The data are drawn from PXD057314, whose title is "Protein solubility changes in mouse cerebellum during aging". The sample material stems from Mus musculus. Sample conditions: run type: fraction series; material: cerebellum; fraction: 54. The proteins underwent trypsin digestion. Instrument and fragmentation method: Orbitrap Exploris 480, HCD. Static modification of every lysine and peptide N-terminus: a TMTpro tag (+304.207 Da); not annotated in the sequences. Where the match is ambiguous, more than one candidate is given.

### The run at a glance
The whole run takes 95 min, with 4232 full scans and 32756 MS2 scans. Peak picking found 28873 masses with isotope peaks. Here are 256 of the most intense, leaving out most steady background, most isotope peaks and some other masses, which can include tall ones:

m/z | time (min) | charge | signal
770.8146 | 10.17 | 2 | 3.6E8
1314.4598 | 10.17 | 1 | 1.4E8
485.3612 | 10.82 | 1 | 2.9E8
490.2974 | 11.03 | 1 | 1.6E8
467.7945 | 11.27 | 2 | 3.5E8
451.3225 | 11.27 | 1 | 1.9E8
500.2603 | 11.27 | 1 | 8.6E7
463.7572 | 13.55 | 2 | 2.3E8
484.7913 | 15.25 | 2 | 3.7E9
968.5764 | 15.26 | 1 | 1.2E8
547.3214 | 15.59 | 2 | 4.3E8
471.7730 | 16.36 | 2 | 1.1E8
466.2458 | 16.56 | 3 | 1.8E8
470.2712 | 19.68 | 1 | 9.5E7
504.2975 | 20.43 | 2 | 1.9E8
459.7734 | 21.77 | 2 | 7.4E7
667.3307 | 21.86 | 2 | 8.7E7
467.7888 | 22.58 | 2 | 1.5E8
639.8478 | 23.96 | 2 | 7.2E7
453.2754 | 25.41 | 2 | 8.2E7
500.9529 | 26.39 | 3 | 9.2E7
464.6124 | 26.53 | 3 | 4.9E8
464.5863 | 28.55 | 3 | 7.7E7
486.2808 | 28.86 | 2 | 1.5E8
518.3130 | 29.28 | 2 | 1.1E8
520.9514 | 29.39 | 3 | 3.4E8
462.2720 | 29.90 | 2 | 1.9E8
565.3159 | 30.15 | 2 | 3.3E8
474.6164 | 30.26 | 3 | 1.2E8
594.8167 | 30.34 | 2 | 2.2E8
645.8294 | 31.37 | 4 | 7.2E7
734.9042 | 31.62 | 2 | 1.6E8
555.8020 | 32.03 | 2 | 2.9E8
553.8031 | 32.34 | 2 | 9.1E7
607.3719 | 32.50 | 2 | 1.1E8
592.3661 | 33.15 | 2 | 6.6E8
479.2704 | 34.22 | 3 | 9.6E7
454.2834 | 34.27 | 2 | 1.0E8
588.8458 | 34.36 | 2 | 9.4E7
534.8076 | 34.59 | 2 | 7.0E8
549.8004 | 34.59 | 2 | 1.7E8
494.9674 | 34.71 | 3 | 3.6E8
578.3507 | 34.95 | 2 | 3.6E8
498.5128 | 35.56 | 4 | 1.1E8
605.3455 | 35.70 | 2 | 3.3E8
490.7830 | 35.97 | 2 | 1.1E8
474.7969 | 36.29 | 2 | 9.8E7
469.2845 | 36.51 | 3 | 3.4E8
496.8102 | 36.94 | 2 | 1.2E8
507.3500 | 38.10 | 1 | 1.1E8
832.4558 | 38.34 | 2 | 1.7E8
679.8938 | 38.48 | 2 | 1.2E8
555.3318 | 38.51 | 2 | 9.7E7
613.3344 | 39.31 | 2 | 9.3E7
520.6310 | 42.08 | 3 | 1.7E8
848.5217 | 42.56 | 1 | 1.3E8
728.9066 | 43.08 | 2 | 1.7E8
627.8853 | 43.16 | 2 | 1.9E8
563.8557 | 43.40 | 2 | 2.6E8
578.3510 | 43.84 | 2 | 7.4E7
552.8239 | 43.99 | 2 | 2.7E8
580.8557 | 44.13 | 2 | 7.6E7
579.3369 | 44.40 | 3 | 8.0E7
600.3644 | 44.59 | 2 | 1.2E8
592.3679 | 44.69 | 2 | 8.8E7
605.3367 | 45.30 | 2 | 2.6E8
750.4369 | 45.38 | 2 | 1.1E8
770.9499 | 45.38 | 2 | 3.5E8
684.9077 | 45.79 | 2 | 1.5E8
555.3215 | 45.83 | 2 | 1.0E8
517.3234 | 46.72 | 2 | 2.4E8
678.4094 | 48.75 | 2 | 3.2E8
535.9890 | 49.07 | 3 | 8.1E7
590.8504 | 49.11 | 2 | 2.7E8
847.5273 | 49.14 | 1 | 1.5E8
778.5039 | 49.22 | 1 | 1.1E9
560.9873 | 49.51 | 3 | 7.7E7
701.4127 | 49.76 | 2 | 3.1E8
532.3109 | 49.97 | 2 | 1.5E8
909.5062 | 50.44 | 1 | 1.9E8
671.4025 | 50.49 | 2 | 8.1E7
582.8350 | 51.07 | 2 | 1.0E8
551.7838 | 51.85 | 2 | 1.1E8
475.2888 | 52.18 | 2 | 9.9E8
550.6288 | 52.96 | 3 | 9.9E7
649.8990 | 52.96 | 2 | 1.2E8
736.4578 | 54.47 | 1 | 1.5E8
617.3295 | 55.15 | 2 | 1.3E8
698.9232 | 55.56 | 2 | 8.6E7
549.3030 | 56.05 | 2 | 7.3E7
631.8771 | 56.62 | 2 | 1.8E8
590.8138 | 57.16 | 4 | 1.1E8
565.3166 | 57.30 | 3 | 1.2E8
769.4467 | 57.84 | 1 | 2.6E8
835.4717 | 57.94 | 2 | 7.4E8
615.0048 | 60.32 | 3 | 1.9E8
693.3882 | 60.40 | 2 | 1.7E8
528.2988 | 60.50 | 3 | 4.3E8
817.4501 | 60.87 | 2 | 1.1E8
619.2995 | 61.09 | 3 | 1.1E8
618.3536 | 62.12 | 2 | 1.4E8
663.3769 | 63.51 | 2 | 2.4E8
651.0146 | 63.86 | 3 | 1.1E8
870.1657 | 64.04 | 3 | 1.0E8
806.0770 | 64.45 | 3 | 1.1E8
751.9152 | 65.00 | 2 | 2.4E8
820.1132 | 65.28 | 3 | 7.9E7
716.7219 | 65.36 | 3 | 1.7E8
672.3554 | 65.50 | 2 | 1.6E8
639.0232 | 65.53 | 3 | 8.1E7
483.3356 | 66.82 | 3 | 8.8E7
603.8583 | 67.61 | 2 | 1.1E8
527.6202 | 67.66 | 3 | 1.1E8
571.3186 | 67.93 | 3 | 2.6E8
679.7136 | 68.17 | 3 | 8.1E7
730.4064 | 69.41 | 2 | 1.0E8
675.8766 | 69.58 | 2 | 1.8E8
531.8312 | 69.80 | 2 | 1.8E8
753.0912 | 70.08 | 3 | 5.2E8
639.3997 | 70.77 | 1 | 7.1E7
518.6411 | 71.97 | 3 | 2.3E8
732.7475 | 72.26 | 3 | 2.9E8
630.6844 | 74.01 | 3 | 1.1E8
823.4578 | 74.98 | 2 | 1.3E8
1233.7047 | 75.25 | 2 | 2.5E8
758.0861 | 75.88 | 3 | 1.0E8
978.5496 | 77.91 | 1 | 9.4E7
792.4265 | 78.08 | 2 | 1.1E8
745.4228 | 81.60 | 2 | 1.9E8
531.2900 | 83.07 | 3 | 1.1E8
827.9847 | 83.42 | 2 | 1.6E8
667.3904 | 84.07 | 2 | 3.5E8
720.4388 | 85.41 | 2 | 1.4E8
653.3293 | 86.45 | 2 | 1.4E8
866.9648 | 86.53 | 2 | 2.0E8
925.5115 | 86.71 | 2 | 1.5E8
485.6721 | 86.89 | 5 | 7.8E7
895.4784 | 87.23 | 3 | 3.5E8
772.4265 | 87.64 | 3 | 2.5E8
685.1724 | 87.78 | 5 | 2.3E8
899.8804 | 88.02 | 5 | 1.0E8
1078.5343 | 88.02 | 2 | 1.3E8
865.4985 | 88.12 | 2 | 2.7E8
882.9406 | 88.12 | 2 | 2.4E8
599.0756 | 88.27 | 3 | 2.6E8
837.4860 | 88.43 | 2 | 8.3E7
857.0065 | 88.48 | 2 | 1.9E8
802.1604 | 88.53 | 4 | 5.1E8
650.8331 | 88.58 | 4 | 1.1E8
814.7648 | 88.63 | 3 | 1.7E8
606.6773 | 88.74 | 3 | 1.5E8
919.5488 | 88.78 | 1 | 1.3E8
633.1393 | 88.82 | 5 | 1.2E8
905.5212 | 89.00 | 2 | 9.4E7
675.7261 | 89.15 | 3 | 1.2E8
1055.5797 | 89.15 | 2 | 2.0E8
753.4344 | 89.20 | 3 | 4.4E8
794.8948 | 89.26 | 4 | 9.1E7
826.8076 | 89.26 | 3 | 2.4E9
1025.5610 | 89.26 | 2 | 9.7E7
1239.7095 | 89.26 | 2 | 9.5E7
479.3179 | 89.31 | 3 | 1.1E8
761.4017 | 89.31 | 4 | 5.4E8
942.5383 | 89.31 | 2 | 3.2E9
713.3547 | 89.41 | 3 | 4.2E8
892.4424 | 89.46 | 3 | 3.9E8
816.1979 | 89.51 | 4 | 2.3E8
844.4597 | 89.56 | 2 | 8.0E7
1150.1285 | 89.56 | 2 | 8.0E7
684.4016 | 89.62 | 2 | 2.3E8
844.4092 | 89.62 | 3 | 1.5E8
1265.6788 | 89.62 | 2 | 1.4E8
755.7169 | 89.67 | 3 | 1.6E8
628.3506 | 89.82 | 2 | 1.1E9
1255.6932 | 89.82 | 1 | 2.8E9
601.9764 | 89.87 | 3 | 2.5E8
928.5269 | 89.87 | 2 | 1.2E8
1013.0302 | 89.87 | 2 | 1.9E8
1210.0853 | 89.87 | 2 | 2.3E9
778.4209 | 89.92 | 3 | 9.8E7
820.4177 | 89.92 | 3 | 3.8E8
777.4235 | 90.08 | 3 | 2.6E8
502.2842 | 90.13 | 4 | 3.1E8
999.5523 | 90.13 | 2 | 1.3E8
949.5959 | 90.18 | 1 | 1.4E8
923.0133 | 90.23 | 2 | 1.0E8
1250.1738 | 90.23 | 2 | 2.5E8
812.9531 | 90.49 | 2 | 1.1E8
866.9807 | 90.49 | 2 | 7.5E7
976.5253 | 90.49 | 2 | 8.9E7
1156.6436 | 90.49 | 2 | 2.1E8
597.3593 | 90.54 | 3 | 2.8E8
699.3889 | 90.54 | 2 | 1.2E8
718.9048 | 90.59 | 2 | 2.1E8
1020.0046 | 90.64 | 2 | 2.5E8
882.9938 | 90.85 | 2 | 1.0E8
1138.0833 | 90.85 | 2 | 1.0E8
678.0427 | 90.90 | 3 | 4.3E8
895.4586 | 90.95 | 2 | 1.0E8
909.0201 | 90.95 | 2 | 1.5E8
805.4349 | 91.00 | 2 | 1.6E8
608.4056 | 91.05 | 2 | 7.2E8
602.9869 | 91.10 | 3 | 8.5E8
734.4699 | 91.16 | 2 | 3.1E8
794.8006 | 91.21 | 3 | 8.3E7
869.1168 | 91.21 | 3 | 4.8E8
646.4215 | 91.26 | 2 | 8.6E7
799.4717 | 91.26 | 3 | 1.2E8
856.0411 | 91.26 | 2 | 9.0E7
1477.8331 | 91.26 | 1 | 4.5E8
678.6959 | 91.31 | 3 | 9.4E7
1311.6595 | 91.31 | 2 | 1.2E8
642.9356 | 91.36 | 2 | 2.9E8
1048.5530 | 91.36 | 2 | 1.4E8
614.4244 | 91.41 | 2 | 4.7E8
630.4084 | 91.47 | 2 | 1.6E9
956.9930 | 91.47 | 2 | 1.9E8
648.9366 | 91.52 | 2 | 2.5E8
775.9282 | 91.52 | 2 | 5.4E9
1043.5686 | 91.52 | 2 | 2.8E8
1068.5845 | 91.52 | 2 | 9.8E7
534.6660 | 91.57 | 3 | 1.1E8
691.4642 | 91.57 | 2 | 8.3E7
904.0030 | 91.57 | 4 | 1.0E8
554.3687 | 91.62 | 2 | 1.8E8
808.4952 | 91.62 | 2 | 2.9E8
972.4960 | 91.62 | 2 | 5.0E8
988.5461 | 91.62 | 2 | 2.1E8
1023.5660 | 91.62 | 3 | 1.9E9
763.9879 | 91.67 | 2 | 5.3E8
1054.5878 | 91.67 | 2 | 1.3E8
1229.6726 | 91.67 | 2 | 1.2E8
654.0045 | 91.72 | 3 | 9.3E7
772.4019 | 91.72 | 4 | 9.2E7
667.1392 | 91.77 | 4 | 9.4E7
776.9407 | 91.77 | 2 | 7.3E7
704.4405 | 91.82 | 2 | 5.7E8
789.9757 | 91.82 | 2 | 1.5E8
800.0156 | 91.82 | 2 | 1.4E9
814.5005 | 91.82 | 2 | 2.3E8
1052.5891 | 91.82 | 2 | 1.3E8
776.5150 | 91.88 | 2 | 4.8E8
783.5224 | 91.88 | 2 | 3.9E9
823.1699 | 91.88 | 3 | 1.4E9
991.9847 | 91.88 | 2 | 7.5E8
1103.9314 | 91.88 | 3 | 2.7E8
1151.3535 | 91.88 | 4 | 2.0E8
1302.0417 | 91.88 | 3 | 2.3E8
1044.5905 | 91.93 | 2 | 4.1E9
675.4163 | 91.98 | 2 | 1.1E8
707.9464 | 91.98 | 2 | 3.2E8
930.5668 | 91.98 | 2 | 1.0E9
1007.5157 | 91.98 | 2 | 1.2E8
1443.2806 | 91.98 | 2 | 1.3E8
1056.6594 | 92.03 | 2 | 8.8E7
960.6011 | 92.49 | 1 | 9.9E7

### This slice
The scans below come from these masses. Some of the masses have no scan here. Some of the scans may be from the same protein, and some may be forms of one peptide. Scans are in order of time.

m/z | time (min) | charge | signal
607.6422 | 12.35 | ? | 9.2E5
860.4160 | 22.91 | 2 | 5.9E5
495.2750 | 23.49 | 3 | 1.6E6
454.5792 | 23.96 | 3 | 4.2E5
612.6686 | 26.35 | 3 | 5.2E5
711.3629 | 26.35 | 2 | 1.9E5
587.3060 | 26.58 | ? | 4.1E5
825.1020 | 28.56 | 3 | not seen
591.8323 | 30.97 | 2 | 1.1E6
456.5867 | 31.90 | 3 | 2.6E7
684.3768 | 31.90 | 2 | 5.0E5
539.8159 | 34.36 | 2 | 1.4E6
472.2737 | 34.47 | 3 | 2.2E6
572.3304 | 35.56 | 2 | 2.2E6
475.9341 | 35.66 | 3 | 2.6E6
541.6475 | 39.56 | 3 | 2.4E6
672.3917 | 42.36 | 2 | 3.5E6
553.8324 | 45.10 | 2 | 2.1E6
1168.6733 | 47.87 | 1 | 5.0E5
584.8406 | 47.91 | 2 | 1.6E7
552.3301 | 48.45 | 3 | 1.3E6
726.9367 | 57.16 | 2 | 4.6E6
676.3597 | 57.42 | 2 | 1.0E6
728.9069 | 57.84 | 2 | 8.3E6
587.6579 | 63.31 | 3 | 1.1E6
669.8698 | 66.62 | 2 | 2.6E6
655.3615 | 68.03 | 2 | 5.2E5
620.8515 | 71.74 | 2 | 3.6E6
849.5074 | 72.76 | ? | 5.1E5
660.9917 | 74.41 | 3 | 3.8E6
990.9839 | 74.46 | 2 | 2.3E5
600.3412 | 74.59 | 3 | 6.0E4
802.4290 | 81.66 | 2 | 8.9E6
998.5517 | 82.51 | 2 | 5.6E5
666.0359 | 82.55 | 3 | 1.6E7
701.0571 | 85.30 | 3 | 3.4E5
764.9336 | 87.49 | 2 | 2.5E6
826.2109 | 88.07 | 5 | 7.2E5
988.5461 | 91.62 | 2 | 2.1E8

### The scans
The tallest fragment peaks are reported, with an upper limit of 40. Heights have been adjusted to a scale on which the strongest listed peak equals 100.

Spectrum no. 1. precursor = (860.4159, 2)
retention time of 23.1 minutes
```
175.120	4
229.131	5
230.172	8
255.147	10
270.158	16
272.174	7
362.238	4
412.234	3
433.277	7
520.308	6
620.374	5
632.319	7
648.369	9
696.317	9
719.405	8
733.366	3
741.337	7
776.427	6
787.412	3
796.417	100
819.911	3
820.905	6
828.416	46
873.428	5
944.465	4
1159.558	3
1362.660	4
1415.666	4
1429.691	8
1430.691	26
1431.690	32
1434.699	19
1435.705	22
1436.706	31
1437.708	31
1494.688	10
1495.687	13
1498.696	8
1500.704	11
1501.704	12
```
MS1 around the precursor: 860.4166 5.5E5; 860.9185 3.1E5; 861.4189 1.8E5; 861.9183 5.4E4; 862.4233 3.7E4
Top hit: GASQAGM(ox)TGYGM(ox)PR
Estimated confidence: strong
Annotated peaks: {"828.42": "p-CH4SO(2+)", "255.15": "y2-NH3", "696.32": "y6", "648.37": "b4", "719.41": "b5", "632.32": "y6-CH4SO", "272.17": "y2", "433.28": "b2", "776.43": "b6", "520.31": "b3", "620.37": "a4", "362.24": "b1", "175.12": "y1", "412.23": "y4-CH4SO", "733.37": "y7-CH4SO"}

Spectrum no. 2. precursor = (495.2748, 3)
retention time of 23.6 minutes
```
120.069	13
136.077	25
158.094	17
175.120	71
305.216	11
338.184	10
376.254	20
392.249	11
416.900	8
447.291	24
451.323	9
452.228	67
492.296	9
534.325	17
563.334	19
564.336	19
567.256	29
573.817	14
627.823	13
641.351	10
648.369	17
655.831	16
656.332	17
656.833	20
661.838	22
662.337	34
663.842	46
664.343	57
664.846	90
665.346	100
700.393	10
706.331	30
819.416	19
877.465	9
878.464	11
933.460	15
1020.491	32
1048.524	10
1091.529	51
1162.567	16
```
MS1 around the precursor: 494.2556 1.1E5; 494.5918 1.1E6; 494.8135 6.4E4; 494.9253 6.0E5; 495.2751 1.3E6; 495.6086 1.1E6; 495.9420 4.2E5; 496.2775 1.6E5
Top hit: AASNLRDNYR
Estimated confidence: very strong
Annotated peaks: {"175.12": "y1", "452.23": "y3", "1091.53": "y9-NH3", "1020.49": "y8-NH3", "706.33": "y5-NH3", "567.26": "y4", "136.08": "immonium Y", "447.29": "b2", "376.25": "b1", "819.42": "y6-NH3", "534.33": "b3", "158.09": "y1-NH3", "648.37": "b4", "933.46": "y7-NH3", "573.82": "b8(2+)", "305.22": "intact tag", "338.18": "y2"}

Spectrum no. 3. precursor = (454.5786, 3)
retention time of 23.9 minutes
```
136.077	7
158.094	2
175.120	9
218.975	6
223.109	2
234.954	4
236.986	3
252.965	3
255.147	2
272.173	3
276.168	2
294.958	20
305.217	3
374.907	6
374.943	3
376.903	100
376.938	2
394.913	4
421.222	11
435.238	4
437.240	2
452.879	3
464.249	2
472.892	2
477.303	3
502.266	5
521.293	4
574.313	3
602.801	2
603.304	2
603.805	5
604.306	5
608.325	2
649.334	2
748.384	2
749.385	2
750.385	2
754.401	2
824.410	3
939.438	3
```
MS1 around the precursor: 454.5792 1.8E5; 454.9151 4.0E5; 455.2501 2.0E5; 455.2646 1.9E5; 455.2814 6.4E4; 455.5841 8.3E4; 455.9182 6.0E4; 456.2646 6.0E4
Top hit: TDSYRYPR
Estimated confidence: very strong
Annotated peaks: {"421.22": "y6(2+)", "175.12": "y1", "136.08": "immonium Y", "521.29": "b2", "435.24": "y3", "574.31": "y4-NH3", "939.44": "y7-NH3", "272.17": "y2", "824.41": "y6-NH3", "305.22": "intact tag", "608.33": "b3", "255.15": "y2-NH3", "158.09": "y1-NH3", "464.25": "b5(2+)", "754.40": "y5"}

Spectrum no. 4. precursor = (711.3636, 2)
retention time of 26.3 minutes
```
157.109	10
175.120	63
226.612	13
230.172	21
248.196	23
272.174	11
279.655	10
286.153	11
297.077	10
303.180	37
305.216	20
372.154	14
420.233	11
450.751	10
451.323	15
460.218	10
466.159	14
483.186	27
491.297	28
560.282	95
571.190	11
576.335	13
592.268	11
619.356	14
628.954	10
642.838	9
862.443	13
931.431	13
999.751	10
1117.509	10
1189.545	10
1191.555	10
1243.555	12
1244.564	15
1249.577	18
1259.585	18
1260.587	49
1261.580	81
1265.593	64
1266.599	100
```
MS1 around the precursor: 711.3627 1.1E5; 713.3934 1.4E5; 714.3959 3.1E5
Top hit: WQQDQEQR
Estimated confidence: very strong
Annotated peaks: {"560.28": "y4", "175.12": "y1", "303.18": "y2", "491.30": "b1", "305.22": "intact tag", "372.15": "internal QQD", "619.36": "b2", "931.43": "y7", "862.44": "b4", "286.15": "y2-NH3", "157.11": "y1-H2O"}

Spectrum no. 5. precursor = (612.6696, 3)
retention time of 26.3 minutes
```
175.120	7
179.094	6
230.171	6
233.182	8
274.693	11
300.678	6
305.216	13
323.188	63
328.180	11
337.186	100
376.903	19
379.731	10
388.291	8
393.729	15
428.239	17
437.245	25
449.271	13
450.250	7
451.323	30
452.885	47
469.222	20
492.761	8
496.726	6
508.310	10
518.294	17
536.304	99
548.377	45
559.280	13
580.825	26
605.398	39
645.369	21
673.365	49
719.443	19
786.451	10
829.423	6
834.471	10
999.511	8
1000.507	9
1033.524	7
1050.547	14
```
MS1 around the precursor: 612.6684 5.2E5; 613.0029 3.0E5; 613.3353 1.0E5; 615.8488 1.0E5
Top hit: SGSHLSEDNGPK
Estimated confidence: very strong
Annotated peaks: {"337.19": "b4(2+)", "536.30": "b3", "673.37": "b4", "548.38": "y2", "605.40": "y3", "451.32": "y1", "437.25": "b6(2+)", "645.37": "a4", "719.44": "y4", "518.29": "b3-H2O", "428.24": "b6-H2O(2+)", "393.73": "b5(2+)", "1050.55": "y7", "305.22": "intact tag", "449.27": "b2", "559.28": "b8(2+)", "274.69": "y2(2+)", "328.18": "b4-H2O(2+)", "508.31": "a3", "786.45": "b5", "834.47": "y5", "492.76": "b7-H2O(2+)", "1033.52": "y7-NH3"}

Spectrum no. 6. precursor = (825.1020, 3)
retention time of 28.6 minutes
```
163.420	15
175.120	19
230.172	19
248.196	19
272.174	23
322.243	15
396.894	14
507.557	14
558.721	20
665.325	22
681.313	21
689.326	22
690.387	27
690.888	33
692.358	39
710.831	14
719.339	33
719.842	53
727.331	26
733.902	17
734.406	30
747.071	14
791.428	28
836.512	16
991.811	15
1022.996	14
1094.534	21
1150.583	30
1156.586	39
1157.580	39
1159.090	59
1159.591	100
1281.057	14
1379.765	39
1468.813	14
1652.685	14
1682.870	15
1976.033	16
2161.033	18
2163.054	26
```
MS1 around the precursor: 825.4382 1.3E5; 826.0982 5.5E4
Top hit: SNGEVSESPGAGKGTSGSTR
Estimated confidence: strong
Annotated peaks: {"1379.77": "y12", "692.36": "b4", "690.89": "y12(2+) isotope", "734.41": "y13(2+) isotope", "791.43": "b5", "690.39": "y12(2+)", "665.33": "y7", "1094.53": "b8", "175.12": "y1", "733.90": "y13(2+)", "1682.87": "y15"}

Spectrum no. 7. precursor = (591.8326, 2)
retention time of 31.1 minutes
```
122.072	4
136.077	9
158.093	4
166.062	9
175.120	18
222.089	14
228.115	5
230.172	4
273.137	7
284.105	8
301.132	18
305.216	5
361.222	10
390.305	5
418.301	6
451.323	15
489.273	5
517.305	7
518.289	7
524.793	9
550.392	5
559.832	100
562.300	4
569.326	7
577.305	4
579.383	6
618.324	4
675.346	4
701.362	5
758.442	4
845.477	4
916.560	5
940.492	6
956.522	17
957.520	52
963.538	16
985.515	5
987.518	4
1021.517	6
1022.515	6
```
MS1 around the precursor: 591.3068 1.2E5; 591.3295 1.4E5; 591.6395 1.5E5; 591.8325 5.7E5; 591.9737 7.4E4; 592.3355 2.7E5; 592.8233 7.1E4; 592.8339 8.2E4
Top hit: LM(ox)QESVR
Estimated confidence: strong
Annotated peaks: {"559.83": "p-CH4SO(2+)", "175.12": "y1", "361.22": "y3", "418.30": "b1", "390.31": "a1", "305.22": "intact tag", "701.36": "y6-CH4SO", "618.32": "y5", "158.09": "y1-NH3", "758.44": "b4-CH4SO"}

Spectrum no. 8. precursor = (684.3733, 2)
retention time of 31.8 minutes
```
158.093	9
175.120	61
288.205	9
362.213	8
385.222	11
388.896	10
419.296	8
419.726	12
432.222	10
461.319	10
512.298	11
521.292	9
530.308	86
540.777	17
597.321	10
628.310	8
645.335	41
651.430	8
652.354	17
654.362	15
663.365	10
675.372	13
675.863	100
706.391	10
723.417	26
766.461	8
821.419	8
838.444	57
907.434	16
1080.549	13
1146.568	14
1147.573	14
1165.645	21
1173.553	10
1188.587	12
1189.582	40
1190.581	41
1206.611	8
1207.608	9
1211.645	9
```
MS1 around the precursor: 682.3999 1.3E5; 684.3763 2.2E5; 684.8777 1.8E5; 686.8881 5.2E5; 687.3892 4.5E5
Top hit: RFDDQNLR
Estimated confidence: very strong
Annotated peaks: {"675.86": "p-NH3(2+)", "530.31": "y4", "175.12": "y1", "838.44": "b4", "645.34": "y5", "723.42": "b3", "540.78": "b6(2+)", "907.43": "y7", "675.37": "p-H2O(2+)", "1080.55": "b6", "419.73": "b4(2+)", "385.22": "y3-NH3", "512.30": "y4-H2O", "706.39": "b3-NH3", "461.32": "b1", "597.32": "b7(2+)", "158.09": "y1-NH3", "288.21": "y2", "628.31": "y5-NH3", "821.42": "b4-NH3"}

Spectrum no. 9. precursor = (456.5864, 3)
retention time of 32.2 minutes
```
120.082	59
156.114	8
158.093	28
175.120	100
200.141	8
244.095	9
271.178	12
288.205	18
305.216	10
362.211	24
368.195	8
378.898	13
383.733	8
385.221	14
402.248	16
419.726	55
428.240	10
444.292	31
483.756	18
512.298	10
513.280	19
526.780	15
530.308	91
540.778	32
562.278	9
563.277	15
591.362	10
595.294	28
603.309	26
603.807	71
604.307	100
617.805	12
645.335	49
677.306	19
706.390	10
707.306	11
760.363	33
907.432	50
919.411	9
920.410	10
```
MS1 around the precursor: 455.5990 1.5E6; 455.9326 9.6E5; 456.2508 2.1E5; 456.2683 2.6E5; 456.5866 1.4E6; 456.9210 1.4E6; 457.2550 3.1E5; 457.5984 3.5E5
Same neutral mass as scan 8, at another charge and at about the same time. Shared peaks include scan 8's b4(2+), b6(2+), y1, y2, y4, y5 and y7.
Top hit: RFDDQNLR
Estimated confidence: very strong
Annotated peaks: {"175.12": "y1", "530.31": "y4", "120.08": "immonium F", "419.73": "b4(2+)", "907.43": "y7", "645.34": "y5", "760.36": "y6", "540.78": "b6(2+)", "158.09": "y1-NH3", "362.21": "b3(2+)", "513.28": "y4-NH3", "288.21": "y2", "483.76": "b5(2+)", "402.25": "y3", "385.22": "y3-NH3", "271.18": "y2-NH3", "512.30": "y4-H2O", "706.39": "b3-NH3", "305.22": "intact tag", "591.36": "b2-NH3", "244.10": "internal DQ"}

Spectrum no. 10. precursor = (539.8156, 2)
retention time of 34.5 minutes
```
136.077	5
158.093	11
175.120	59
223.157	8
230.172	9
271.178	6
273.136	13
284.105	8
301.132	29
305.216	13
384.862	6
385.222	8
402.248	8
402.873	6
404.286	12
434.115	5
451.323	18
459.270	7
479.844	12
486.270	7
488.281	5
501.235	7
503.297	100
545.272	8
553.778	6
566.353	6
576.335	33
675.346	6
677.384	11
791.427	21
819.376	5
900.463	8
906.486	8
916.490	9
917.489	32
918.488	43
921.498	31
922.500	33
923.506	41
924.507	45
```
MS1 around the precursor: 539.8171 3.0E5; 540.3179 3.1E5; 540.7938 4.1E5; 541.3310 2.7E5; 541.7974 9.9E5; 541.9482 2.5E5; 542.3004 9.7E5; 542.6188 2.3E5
Top hit: VGDTNLR
Estimated confidence: very strong
Annotated peaks: {"503.30": "y4", "175.12": "y1", "576.34": "b3", "791.43": "b5", "305.22": "intact tag", "404.29": "b1", "158.09": "y1-NH3", "677.38": "b4", "402.25": "y3", "385.22": "y3-NH3", "486.27": "y4-NH3", "271.18": "y2-NH3", "675.35": "y6"}

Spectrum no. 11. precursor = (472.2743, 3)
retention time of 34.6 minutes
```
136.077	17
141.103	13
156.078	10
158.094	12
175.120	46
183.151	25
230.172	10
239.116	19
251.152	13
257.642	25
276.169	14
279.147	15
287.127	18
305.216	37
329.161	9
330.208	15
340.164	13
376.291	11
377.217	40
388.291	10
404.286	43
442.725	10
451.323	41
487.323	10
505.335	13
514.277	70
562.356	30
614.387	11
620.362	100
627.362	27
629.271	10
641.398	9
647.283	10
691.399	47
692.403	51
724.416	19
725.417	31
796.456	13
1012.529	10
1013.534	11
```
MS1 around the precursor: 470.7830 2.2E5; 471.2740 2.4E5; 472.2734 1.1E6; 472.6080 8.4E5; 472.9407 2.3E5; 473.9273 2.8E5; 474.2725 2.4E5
Top hit: VTDAPIHTTR
Estimated confidence: very strong
Annotated peaks: {"620.36": "b3", "514.28": "y4", "691.40": "b4", "175.12": "y1", "404.29": "b1", "377.22": "y3", "305.22": "intact tag", "627.36": "y5", "257.64": "y4(2+)", "724.42": "y6", "239.12": "internal HT", "276.17": "y2", "505.34": "b2", "251.15": "internal IH", "340.16": "internal HTT", "158.09": "y1-NH3", "376.29": "a1", "487.32": "b2-H2O"}

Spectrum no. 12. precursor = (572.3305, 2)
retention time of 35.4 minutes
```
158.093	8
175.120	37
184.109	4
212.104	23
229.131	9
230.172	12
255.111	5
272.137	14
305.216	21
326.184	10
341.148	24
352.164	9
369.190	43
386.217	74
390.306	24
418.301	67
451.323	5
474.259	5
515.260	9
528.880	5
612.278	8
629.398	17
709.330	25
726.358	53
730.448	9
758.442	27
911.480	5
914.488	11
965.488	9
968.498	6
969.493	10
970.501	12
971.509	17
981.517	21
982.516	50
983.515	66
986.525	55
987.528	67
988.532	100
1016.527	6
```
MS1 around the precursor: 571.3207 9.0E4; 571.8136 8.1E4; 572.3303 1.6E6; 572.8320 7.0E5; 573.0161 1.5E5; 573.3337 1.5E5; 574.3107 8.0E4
Top hit: LPNEPNR
Estimated confidence: strong
Annotated peaks: {"386.22": "y3", "418.30": "b1", "726.36": "y6", "369.19": "y3-NH3", "175.12": "y1", "758.44": "b4", "709.33": "y6-NH3", "341.15": "internal PNE", "390.31": "a1", "212.10": "internal PN", "305.22": "intact tag", "629.40": "b3", "272.14": "y2-NH3", "730.45": "a4", "515.26": "y4", "612.28": "y5-NH3", "158.09": "y1-NH3", "184.11": "internal PN-CO"}

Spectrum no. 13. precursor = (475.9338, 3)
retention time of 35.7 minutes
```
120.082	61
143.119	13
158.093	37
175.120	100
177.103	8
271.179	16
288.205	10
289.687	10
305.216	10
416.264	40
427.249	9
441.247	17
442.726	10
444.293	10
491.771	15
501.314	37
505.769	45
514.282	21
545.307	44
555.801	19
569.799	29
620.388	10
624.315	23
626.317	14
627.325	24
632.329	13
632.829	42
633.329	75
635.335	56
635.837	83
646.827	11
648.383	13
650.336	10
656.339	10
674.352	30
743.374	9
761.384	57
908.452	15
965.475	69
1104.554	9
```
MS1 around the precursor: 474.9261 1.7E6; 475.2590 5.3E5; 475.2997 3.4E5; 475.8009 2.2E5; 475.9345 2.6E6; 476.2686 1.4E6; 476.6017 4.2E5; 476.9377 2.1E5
Top hit: RGFSEEQLR
Estimated confidence: very strong
Annotated peaks: {"175.12": "y1", "965.48": "y8", "120.08": "immonium F", "761.38": "y6", "505.77": "b6(2+)", "545.31": "y4", "416.26": "y3", "158.09": "y1-NH3", "501.31": "b2-NH3", "674.35": "y5", "569.80": "b7(2+)", "441.25": "b5(2+)", "271.18": "y2-NH3", "908.45": "y7", "648.38": "b3-NH3", "656.34": "y5-H2O", "305.22": "intact tag", "288.21": "y2", "743.37": "y6-H2O"}

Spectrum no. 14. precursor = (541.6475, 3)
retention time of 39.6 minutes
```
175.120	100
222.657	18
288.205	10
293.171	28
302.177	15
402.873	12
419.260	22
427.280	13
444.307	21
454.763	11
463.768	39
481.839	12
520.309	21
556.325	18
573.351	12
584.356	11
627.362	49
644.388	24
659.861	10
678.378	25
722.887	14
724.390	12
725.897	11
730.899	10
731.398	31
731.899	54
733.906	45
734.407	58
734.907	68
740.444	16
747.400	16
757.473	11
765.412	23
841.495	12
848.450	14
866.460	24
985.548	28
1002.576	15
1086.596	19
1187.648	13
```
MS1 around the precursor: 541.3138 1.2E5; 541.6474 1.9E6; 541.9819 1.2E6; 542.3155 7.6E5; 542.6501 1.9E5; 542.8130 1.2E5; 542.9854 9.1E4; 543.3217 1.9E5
Top hit: NTTGSTIAEIRR
Estimated confidence: very strong
Annotated peaks: {"175.12": "y1", "627.36": "y5-NH3", "985.55": "y9-NH3", "678.38": "b4", "866.46": "b6", "644.39": "y5", "765.41": "b5", "419.26": "b1", "520.31": "b2", "444.31": "y3", "1086.60": "y10-NH3", "556.33": "y4-NH3", "222.66": "y3(2+)", "740.44": "y6-NH3", "747.40": "b5-H2O", "1002.58": "y9", "848.45": "b6-H2O", "1187.65": "y11-NH3", "427.28": "y3-NH3", "841.50": "y7-NH3", "573.35": "y4", "757.47": "y6"}

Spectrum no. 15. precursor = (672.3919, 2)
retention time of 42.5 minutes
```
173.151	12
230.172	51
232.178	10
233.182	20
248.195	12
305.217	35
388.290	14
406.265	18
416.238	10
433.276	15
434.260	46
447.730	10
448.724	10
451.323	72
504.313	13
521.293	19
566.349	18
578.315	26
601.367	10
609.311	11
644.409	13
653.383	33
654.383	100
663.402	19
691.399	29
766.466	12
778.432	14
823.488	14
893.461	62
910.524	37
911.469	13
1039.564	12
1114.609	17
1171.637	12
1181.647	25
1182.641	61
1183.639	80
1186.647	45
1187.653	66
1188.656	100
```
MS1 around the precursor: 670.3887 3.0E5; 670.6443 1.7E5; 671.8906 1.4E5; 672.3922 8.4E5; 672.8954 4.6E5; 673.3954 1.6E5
Top hit: ESGLSDK
Estimated confidence: very strong
Annotated peaks: {"451.32": "y1", "893.46": "b6", "434.26": "b1", "910.52": "y6", "305.22": "intact tag", "653.38": "y3", "691.40": "b4", "578.32": "b3", "663.40": "a4", "521.29": "b2", "406.27": "a1", "566.35": "y2", "778.43": "b5", "823.49": "y5", "766.47": "y4"}

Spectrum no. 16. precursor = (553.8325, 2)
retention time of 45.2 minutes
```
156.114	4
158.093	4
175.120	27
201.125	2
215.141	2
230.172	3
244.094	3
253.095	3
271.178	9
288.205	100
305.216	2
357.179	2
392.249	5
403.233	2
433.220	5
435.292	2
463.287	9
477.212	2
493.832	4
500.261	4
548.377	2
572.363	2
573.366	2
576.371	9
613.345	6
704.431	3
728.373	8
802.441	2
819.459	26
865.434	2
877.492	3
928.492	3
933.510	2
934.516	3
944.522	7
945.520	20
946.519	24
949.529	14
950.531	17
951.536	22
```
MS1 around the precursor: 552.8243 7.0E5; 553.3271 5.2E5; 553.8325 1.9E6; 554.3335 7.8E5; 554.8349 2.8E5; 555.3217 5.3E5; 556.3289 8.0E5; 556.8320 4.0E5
Top hit: SAIQDIR
Estimated confidence: very strong
Annotated peaks: {"288.21": "y2", "175.12": "y1", "819.46": "b5", "271.18": "y2-NH3", "463.29": "b2", "576.37": "b3", "392.25": "b1", "158.09": "y1-NH3", "704.43": "b4", "244.09": "internal QD", "357.18": "internal IQD", "403.23": "y3", "435.29": "a2", "305.22": "intact tag", "548.38": "a3"}

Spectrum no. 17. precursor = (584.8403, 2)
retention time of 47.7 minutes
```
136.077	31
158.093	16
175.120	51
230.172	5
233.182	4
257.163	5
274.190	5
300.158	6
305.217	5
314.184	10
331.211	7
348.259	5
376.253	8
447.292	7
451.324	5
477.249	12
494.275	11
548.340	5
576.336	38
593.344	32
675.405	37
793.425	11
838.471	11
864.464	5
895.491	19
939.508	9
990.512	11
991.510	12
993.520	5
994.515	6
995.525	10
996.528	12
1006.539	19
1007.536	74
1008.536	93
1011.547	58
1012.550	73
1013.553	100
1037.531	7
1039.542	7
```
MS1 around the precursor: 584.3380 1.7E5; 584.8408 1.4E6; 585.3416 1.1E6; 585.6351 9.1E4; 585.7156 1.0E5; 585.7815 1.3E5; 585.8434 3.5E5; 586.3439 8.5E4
Top hit: AAEVYGVR
Estimated confidence: very strong
Annotated peaks: {"175.12": "y1", "576.34": "b3", "675.41": "b4", "593.34": "y5", "136.08": "immonium Y", "895.49": "b6", "158.09": "y1-NH3", "477.25": "y4-NH3", "494.28": "y4", "793.43": "y7", "838.47": "b5", "314.18": "y3-NH3", "376.25": "b1", "331.21": "y3", "447.29": "b2", "300.16": "internal AEV", "274.19": "y2", "257.16": "y2-NH3", "348.26": "a1", "305.22": "intact tag", "548.34": "a3"}

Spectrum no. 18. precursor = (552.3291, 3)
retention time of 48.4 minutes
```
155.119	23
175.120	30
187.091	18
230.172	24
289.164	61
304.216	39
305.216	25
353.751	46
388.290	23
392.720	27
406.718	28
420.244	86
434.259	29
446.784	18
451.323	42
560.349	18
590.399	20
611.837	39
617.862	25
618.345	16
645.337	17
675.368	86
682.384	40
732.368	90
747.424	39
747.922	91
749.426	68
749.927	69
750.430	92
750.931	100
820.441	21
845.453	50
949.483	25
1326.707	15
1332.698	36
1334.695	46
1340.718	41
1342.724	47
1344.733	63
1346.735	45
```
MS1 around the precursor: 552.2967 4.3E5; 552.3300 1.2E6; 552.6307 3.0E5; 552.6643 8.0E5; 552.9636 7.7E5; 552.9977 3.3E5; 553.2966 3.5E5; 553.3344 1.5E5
Top hit: ELGSEEVRK
Estimated confidence: strong
Annotated peaks: {"353.75": "y3(2+)", "451.32": "y1", "304.22": "y2(2+)", "434.26": "b1", "305.22": "intact tag", "949.48": "b6", "820.44": "b5", "590.40": "y2-NH3"}
Further peaks fit a co-eluting peptide: DPTGHLSLQDNR (3+), giving y1 175.12, y2 289.16, b3 618.35, y5 645.34, b4 675.37, y6 732.37, y7 845.45

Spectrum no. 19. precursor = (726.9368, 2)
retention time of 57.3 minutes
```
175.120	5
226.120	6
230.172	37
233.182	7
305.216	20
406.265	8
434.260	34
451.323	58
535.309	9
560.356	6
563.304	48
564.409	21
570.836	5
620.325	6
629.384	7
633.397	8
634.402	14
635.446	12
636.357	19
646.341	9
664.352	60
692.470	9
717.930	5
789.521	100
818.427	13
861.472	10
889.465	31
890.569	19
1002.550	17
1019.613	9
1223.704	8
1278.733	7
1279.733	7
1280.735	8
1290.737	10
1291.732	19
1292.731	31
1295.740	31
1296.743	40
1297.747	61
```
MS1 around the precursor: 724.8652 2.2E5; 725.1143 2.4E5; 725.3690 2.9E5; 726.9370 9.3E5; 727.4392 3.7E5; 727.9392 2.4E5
Top hit: EETPGALK
Estimated confidence: very strong
Annotated peaks: {"789.52": "y5", "664.35": "b3", "451.32": "y1", "563.30": "b2", "434.26": "b1", "889.47": "b6", "564.41": "y2", "305.22": "intact tag", "890.57": "y6", "636.36": "a3", "1002.55": "b7", "818.43": "b5", "635.45": "y3", "861.47": "a6", "692.47": "y4", "535.31": "a2", "646.34": "b3-H2O", "1019.61": "y7", "406.27": "a1", "226.12": "internal PGA", "717.93": "p-H2O(2+)"}

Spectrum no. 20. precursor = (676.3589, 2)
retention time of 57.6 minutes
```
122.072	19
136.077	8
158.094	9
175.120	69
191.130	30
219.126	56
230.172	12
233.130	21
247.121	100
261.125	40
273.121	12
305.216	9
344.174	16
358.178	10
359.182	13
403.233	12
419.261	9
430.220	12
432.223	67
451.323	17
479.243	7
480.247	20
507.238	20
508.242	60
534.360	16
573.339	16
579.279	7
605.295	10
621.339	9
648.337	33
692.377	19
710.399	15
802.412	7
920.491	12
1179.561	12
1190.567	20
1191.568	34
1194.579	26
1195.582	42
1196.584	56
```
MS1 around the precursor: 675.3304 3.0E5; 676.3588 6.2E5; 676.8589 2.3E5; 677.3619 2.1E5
Top hit: NMAALDAADR
Estimated confidence: very strong
Annotated peaks: {"175.12": "y1", "432.22": "y4", "692.38": "b4", "920.49": "b6", "273.12": "y2-NH3", "419.26": "b1", "158.09": "y1-NH3", "305.22": "intact tag", "621.34": "b3", "802.41": "y8"}

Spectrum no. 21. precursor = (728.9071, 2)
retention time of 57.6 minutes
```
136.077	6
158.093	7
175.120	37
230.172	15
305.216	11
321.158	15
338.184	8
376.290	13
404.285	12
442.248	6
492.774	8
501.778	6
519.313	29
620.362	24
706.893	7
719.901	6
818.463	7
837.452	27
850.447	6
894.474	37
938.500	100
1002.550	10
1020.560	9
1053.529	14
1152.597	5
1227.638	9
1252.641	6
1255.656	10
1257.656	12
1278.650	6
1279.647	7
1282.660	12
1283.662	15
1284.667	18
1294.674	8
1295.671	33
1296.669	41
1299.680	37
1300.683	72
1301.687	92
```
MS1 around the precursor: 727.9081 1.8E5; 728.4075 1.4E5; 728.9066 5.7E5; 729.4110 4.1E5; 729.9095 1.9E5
Top hit: VDTPTTTVYR
Estimated confidence: very strong
Annotated peaks: {"938.50": "y8", "175.12": "y1", "519.31": "b2", "837.45": "y7", "620.36": "b3", "321.16": "y2-NH3", "1053.53": "y9", "376.29": "a1", "404.29": "b1", "305.22": "intact tag", "1002.55": "b7-H2O", "1020.56": "b7", "338.18": "y2", "818.46": "b5", "158.09": "y1-NH3", "136.08": "immonium Y", "719.90": "p-H2O(2+)"}

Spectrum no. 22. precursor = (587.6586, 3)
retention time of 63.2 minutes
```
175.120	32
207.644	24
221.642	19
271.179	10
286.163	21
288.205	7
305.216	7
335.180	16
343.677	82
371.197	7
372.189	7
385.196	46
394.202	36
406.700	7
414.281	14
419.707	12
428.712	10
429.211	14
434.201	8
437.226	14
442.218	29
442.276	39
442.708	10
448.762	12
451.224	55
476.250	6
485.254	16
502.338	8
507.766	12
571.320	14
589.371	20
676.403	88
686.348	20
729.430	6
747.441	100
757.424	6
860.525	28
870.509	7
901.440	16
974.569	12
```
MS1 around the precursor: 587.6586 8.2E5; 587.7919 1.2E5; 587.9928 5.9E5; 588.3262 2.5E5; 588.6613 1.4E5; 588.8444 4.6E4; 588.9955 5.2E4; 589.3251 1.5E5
Top hit: HEDTNLASSTLLR
Estimated confidence: moderate
Alternatives: HEDTNLASSTILR - very weak
The I/L forms fit the peaks equally well.
Annotated peaks (first sequence): {"747.44": "y7", "676.40": "y6", "343.68": "b3(2+)", "451.22": "b5(2+)", "385.20": "b4-H2O(2+)", "442.28": "b1", "394.20": "b4(2+)", "175.12": "y1", "442.22": "b5-H2O(2+)", "860.53": "y8", "286.16": "b2(2+)", "589.37": "y5", "686.35": "b3", "221.64": "b1(2+)", "901.44": "b5", "571.32": "b2", "414.28": "a1", "974.57": "y9", "507.77": "b6(2+)", "442.71": "b5-NH3(2+)", "271.18": "y2-NH3", "502.34": "y4", "305.22": "intact tag", "288.21": "y2", "729.43": "y7-H2O"}

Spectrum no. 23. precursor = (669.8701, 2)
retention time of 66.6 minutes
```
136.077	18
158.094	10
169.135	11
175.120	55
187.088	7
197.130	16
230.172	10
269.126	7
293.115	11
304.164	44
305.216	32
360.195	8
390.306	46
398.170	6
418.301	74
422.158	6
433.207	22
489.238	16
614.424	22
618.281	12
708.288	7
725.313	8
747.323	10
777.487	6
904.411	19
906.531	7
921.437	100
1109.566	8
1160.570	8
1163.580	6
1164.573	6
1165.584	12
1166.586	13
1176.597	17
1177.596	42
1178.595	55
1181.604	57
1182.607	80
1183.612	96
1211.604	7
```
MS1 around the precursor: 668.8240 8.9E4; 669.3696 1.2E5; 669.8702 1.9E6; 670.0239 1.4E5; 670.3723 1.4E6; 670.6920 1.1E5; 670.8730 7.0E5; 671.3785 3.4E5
Top hit: IPVYEEER
Estimated confidence: very strong
Annotated peaks: {"921.44": "y7", "418.30": "b1", "175.12": "y1", "390.31": "a1", "304.16": "y2", "305.22": "intact tag", "433.21": "y3", "614.42": "b3", "904.41": "y7-NH3", "136.08": "immonium Y", "489.24": "internal PVYE", "197.13": "internal PV", "618.28": "internal PVYEE", "169.14": "internal PV-CO", "293.12": "internal YE", "158.09": "y1-NH3", "747.32": "internal PVYEEE", "725.31": "y5", "360.20": "internal PVY", "708.29": "y5-NH3", "906.53": "b5", "777.49": "b4", "422.16": "internal YEE"}

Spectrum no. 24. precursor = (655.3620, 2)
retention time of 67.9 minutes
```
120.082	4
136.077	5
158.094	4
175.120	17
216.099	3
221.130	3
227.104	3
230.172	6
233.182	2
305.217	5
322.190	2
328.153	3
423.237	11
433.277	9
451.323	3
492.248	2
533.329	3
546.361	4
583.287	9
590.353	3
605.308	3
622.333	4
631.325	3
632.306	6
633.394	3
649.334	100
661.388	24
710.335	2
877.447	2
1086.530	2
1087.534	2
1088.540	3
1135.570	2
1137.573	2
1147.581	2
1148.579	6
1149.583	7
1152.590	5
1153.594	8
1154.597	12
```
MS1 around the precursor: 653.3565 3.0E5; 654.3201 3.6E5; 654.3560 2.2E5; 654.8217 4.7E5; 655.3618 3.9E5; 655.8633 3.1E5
Top hit: QIDPETFR
Estimated confidence: very strong
Annotated peaks: {"649.33": "y5", "661.39": "b3", "175.12": "y1", "423.24": "y3", "433.28": "b1", "632.31": "y5-NH3", "305.22": "intact tag", "120.08": "immonium F", "546.36": "b2", "158.09": "y1-NH3", "227.10": "internal PE", "631.33": "y5-H2O", "633.39": "a3", "328.15": "internal PET", "877.45": "y7", "322.19": "y2"}

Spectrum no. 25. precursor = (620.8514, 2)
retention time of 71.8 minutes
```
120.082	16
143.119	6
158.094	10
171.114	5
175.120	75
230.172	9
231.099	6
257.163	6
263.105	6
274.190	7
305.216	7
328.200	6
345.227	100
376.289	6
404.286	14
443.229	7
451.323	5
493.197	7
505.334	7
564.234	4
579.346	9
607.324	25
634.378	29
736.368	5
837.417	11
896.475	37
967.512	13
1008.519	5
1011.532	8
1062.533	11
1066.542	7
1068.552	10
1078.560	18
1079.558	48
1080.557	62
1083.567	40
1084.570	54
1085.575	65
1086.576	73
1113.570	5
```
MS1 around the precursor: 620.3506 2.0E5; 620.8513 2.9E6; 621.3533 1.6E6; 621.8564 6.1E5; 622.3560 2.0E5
Top hit: VTEFDAVR
Estimated confidence: very strong
Annotated peaks: {"345.23": "y3", "175.12": "y1", "896.48": "b5", "634.38": "b3", "607.32": "y5", "120.08": "immonium F", "404.29": "b1", "967.51": "b6", "837.42": "y7", "158.09": "y1-NH3", "505.33": "b2", "274.19": "y2", "493.20": "internal TEFD", "305.22": "intact tag", "443.23": "y4-NH3", "257.16": "y2-NH3", "231.10": "internal TE", "143.12": "internal AV-CO", "263.11": "internal FD", "376.29": "a1", "328.20": "y3-NH3", "736.37": "y6", "171.11": "internal AV"}

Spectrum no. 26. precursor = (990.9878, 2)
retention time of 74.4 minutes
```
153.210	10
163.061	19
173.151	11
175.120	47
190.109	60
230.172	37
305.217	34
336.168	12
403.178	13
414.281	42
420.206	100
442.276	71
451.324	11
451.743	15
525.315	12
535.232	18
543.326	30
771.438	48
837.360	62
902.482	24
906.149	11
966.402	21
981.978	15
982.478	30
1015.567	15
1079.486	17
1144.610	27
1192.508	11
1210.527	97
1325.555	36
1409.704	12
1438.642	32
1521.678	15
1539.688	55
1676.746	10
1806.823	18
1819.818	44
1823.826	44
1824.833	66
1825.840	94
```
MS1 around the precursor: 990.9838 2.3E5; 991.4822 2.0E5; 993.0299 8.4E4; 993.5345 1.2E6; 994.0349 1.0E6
Top hit: HTLDMLESSQDNMR
Estimated confidence: very strong
Annotated peaks: {"420.21": "y3", "1210.53": "y10", "442.28": "b1", "837.36": "y7", "1539.69": "y13", "771.44": "b4", "175.12": "y1", "414.28": "a1", "1325.56": "y11", "305.22": "intact tag", "1438.64": "y12", "982.48": "p-NH3(2+)", "543.33": "b2", "1144.61": "b7", "902.48": "b5", "966.40": "y8", "535.23": "y4", "1079.49": "y9", "981.98": "p-H2O(2+)", "1521.68": "y13-H2O", "1015.57": "b6", "403.18": "y3-NH3", "525.32": "b2-H2O", "1192.51": "y10-H2O"}

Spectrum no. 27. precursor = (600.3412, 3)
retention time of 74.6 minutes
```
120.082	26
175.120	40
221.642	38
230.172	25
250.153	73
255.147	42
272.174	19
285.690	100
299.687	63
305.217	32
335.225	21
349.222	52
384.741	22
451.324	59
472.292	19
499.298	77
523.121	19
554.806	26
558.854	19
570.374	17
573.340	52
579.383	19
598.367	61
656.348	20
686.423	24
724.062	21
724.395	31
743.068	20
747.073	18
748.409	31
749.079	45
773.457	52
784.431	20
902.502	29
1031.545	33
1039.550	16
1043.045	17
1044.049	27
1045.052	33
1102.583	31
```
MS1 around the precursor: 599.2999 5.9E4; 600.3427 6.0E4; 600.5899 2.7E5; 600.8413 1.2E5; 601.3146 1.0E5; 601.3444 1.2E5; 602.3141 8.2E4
Top hit: HGVVAEESLTSLPR
Estimated confidence: very strong
Annotated peaks: {"499.30": "b2", "250.15": "b2(2+)", "299.69": "b3(2+)", "598.37": "b3", "349.22": "b4(2+)", "573.34": "y5", "773.46": "y7", "255.15": "y2-NH3", "175.12": "y1", "221.64": "b1(2+)", "1031.55": "y9", "305.22": "intact tag", "1102.58": "y10", "902.50": "y8", "686.42": "y6", "384.74": "b5(2+)", "472.29": "y4", "272.17": "y2", "570.37": "a3"}

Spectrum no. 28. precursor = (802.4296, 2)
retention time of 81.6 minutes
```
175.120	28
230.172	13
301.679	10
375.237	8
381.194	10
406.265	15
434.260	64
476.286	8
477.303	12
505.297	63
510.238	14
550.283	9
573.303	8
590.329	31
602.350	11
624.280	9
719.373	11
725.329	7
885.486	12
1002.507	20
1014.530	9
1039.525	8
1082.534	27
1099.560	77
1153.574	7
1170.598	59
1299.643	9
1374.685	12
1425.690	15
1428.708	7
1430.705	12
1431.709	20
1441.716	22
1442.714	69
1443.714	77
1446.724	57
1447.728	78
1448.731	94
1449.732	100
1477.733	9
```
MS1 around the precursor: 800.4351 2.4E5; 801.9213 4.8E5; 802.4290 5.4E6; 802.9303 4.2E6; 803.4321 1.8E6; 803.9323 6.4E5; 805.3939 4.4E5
Top hit: EAPPWENTSLR
Estimated confidence: very strong
Annotated peaks: {"1099.56": "y9", "434.26": "b1", "505.30": "b2", "1170.60": "y10", "590.33": "y5", "175.12": "y1", "1082.53": "y9-NH3", "1002.51": "y8", "406.27": "a1", "510.24": "internal PPWE", "477.30": "a2", "885.49": "b5", "602.35": "b3", "719.37": "y6", "381.19": "internal PPW", "550.28": "y9(2+)", "1014.53": "b6", "624.28": "internal PPWEN", "573.30": "y5-NH3", "375.24": "y3", "476.29": "y4", "725.33": "internal PPWENT", "1153.57": "y10-NH3"}

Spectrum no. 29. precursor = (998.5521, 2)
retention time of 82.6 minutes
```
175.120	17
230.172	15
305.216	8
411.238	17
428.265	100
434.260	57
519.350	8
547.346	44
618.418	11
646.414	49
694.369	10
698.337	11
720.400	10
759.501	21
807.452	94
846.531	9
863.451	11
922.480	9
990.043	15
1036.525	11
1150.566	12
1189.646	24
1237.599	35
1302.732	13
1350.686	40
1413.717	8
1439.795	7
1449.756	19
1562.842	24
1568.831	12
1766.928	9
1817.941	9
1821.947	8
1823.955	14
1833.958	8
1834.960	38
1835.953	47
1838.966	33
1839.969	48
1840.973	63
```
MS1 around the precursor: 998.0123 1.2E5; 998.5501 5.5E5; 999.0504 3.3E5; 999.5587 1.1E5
Top hit: ELVLSNNDLHEPGVR
Estimated confidence: very strong
Annotated peaks: {"428.27": "y4", "807.45": "y7", "434.26": "b1", "646.41": "b3", "547.35": "b2", "1350.69": "y12", "1237.60": "y11", "1189.65": "b8", "1562.84": "y14", "759.50": "b4", "1449.76": "y13", "175.12": "y1", "411.24": "y4-NH3", "990.04": "p-NH3(2+)", "1302.73": "b9", "1150.57": "y10", "1568.83": "b11", "1036.53": "y9", "618.42": "a3", "720.40": "b10(2+)", "694.37": "y6", "922.48": "y8", "846.53": "b5", "519.35": "a2", "305.22": "intact tag", "1439.80": "b10"}

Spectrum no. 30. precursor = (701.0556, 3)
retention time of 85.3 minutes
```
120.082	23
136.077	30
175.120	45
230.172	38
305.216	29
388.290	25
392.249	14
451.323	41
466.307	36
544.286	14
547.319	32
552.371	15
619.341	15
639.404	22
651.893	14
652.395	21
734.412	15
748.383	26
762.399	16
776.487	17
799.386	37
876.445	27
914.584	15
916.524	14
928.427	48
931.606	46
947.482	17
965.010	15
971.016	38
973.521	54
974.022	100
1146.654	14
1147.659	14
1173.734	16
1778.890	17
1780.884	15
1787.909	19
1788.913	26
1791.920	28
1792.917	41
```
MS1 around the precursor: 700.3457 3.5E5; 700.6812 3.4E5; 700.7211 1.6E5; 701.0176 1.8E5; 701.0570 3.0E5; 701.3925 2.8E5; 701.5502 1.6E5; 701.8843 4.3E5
Top hit: SYEDELEPLKNR
Estimated confidence: strong
Annotated peaks: {"928.43": "b5", "931.61": "y5", "175.12": "y1", "799.39": "b4", "466.31": "y5(2+)", "136.08": "immonium Y", "305.22": "intact tag", "652.40": "y8(2+) isotope", "1173.73": "y7", "914.58": "y5-NH3", "651.89": "y8(2+)", "392.25": "b1"}

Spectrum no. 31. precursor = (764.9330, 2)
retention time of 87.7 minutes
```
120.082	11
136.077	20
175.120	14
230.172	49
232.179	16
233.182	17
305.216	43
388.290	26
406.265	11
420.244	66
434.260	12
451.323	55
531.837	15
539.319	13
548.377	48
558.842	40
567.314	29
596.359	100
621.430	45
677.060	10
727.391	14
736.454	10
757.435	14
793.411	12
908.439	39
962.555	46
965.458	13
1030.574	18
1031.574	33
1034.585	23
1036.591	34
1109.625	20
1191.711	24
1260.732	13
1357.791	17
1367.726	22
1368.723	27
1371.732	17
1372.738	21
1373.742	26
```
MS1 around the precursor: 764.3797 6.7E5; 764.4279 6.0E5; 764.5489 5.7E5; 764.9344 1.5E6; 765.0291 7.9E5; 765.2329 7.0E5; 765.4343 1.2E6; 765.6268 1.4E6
Top hit: DFPEDGLK
Estimated confidence: very strong
Annotated peaks: {"420.24": "b1", "451.32": "y1", "962.56": "y6", "621.43": "y3", "305.22": "intact tag", "908.44": "b5", "567.31": "b2", "1109.63": "y7", "539.32": "a2", "965.46": "b6", "793.41": "b4", "120.08": "immonium F", "736.45": "y4"}

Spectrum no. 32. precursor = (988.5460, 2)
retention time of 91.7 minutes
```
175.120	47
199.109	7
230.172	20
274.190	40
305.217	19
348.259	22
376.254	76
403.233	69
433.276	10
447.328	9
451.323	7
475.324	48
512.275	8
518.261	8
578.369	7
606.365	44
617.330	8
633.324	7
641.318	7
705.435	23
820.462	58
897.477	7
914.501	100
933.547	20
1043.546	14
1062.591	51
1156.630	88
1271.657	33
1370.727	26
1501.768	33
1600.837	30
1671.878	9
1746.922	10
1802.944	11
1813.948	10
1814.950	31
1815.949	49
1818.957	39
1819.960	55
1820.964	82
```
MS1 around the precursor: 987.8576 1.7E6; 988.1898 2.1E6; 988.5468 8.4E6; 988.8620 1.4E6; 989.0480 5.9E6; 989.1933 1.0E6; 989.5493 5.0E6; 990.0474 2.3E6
Top hit: AVMVDLEPTVVDEVR
Estimated confidence: very strong
Annotated peaks: {"914.50": "y8", "1156.63": "y10", "376.25": "b1", "403.23": "y3", "820.46": "b5", "1062.59": "b7", "475.32": "b2", "175.12": "y1", "606.37": "b3", "274.19": "y2", "1271.66": "y11", "1501.77": "y13", "1600.84": "y14", "1370.73": "y12", "705.44": "b4", "348.26": "a1", "933.55": "b6", "305.22": "intact tag", "1043.55": "y9", "447.33": "a2", "512.28": "internal PTVVD", "518.26": "y4", "617.33": "y5", "199.11": "internal PT", "578.37": "a3", "897.48": "y8-NH3", "641.32": "internal PTVVDE"}

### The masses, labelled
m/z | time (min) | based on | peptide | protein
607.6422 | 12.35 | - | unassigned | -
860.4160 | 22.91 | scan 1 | GASQAGM(ox)TGYGM(ox)PR | Tagln3 (or a close relative)
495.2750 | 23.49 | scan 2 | AASNLRDNYR | Pdia3
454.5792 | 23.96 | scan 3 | TDSYRYPR | Dpp9
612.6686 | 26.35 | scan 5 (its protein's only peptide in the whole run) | SGSHLSEDNGPK | Dlgap4 (rests on one peptide)
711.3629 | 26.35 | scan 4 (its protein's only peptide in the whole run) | WQQDQEQR | Kctd15 (rests on one peptide)
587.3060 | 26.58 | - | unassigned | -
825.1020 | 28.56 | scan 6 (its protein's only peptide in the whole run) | SNGEVSESPGAGKGTSGSTR | Bptf (rests on one peptide)
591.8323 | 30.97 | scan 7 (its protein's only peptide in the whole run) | LM(ox)QESVR | Dnajc11 (rests on one peptide)
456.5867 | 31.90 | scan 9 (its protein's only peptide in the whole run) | RFDDQNLR | Fmnl2 (rests on one peptide)
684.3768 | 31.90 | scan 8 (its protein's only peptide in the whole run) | RFDDQNLR | Fmnl2 (rests on one peptide)
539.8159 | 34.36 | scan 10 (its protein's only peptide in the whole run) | VGDTNLR | Mpp3 (rests on one peptide)
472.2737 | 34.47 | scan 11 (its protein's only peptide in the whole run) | VTDAPIHTTR | Cdkn2aip (rests on one peptide)
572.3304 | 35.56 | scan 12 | LPNEPNR | Dpp9
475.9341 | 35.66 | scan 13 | RGFSEEQLR | Tagln3
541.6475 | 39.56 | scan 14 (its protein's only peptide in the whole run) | NTTGSTIAEIRR | Zmynd8 (rests on one peptide)
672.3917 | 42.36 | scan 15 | ESGLSDK | Mpdz
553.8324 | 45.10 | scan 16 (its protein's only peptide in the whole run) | SAIQDIR | Eml6 (or a close relative) (rests on one peptide)
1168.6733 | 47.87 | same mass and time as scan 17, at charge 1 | AAEVYGVR | Tagln3
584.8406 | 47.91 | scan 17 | AAEVYGVR | Tagln3
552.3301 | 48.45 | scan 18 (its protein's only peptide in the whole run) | ELGSEEVRK | Zbtb14 (rests on one peptide)
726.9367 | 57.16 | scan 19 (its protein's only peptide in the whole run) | EETPGALK | Rab3gap2 (rests on one peptide)
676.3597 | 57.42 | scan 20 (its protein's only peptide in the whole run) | NMAALDAADR | Cdipt (rests on one peptide)
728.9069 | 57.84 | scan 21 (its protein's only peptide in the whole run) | VDTPTTTVYR | Tars3 (rests on one peptide)
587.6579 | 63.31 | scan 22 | HEDTNLASSTLLR (I or L uncertain) | Arrb1 (or a close relative)
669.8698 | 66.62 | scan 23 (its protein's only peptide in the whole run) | IPVYEEER | Cnnm3 (rests on one peptide)
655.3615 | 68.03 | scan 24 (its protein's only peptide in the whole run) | QIDPETFR | Dennd3 (rests on one peptide)
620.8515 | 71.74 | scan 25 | VTEFDAVR | Vps45
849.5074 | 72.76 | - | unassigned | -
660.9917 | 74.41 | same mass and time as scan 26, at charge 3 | HTLDMLESSQDNMR | Plcl2
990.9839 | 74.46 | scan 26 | HTLDMLESSQDNMR | Plcl2
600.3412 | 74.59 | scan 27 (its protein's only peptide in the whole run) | HGVVAEESLTSLPR | Casp8ap2 (rests on one peptide)
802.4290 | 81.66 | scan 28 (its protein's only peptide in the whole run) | EAPPWENTSLR | Gak (rests on one peptide)
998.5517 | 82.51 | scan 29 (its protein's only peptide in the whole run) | ELVLSNNDLHEPGVR | Rnh1 (rests on one peptide)
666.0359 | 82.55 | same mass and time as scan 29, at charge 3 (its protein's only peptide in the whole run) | ELVLSNNDLHEPGVR | Rnh1 (rests on one peptide)
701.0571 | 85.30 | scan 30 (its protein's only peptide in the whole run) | SYEDELEPLKNR | Rad50 (rests on one peptide)
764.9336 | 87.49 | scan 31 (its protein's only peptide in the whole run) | DFPEDGLK | Vps39 (rests on one peptide)
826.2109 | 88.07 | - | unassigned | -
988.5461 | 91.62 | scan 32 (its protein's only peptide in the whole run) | AVMVDLEPTVVDEVR | Tuba8 (rests on one peptide)

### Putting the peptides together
- Scans 1, 13 and 17: 3 peptides of Transgelin-3 (Tagln3, Q9R1Q8). These scans cover residues 99-106, 160-168 and 183-196 of its 199 residues. 1 of the peptides could also come from a close relative.
- Scans 3 and 12: 2 peptides of Dipeptidyl peptidase 9 (Dpp9, Q8BVG4). These scans cover residues 299-306 and 792-798 of its 862 residues.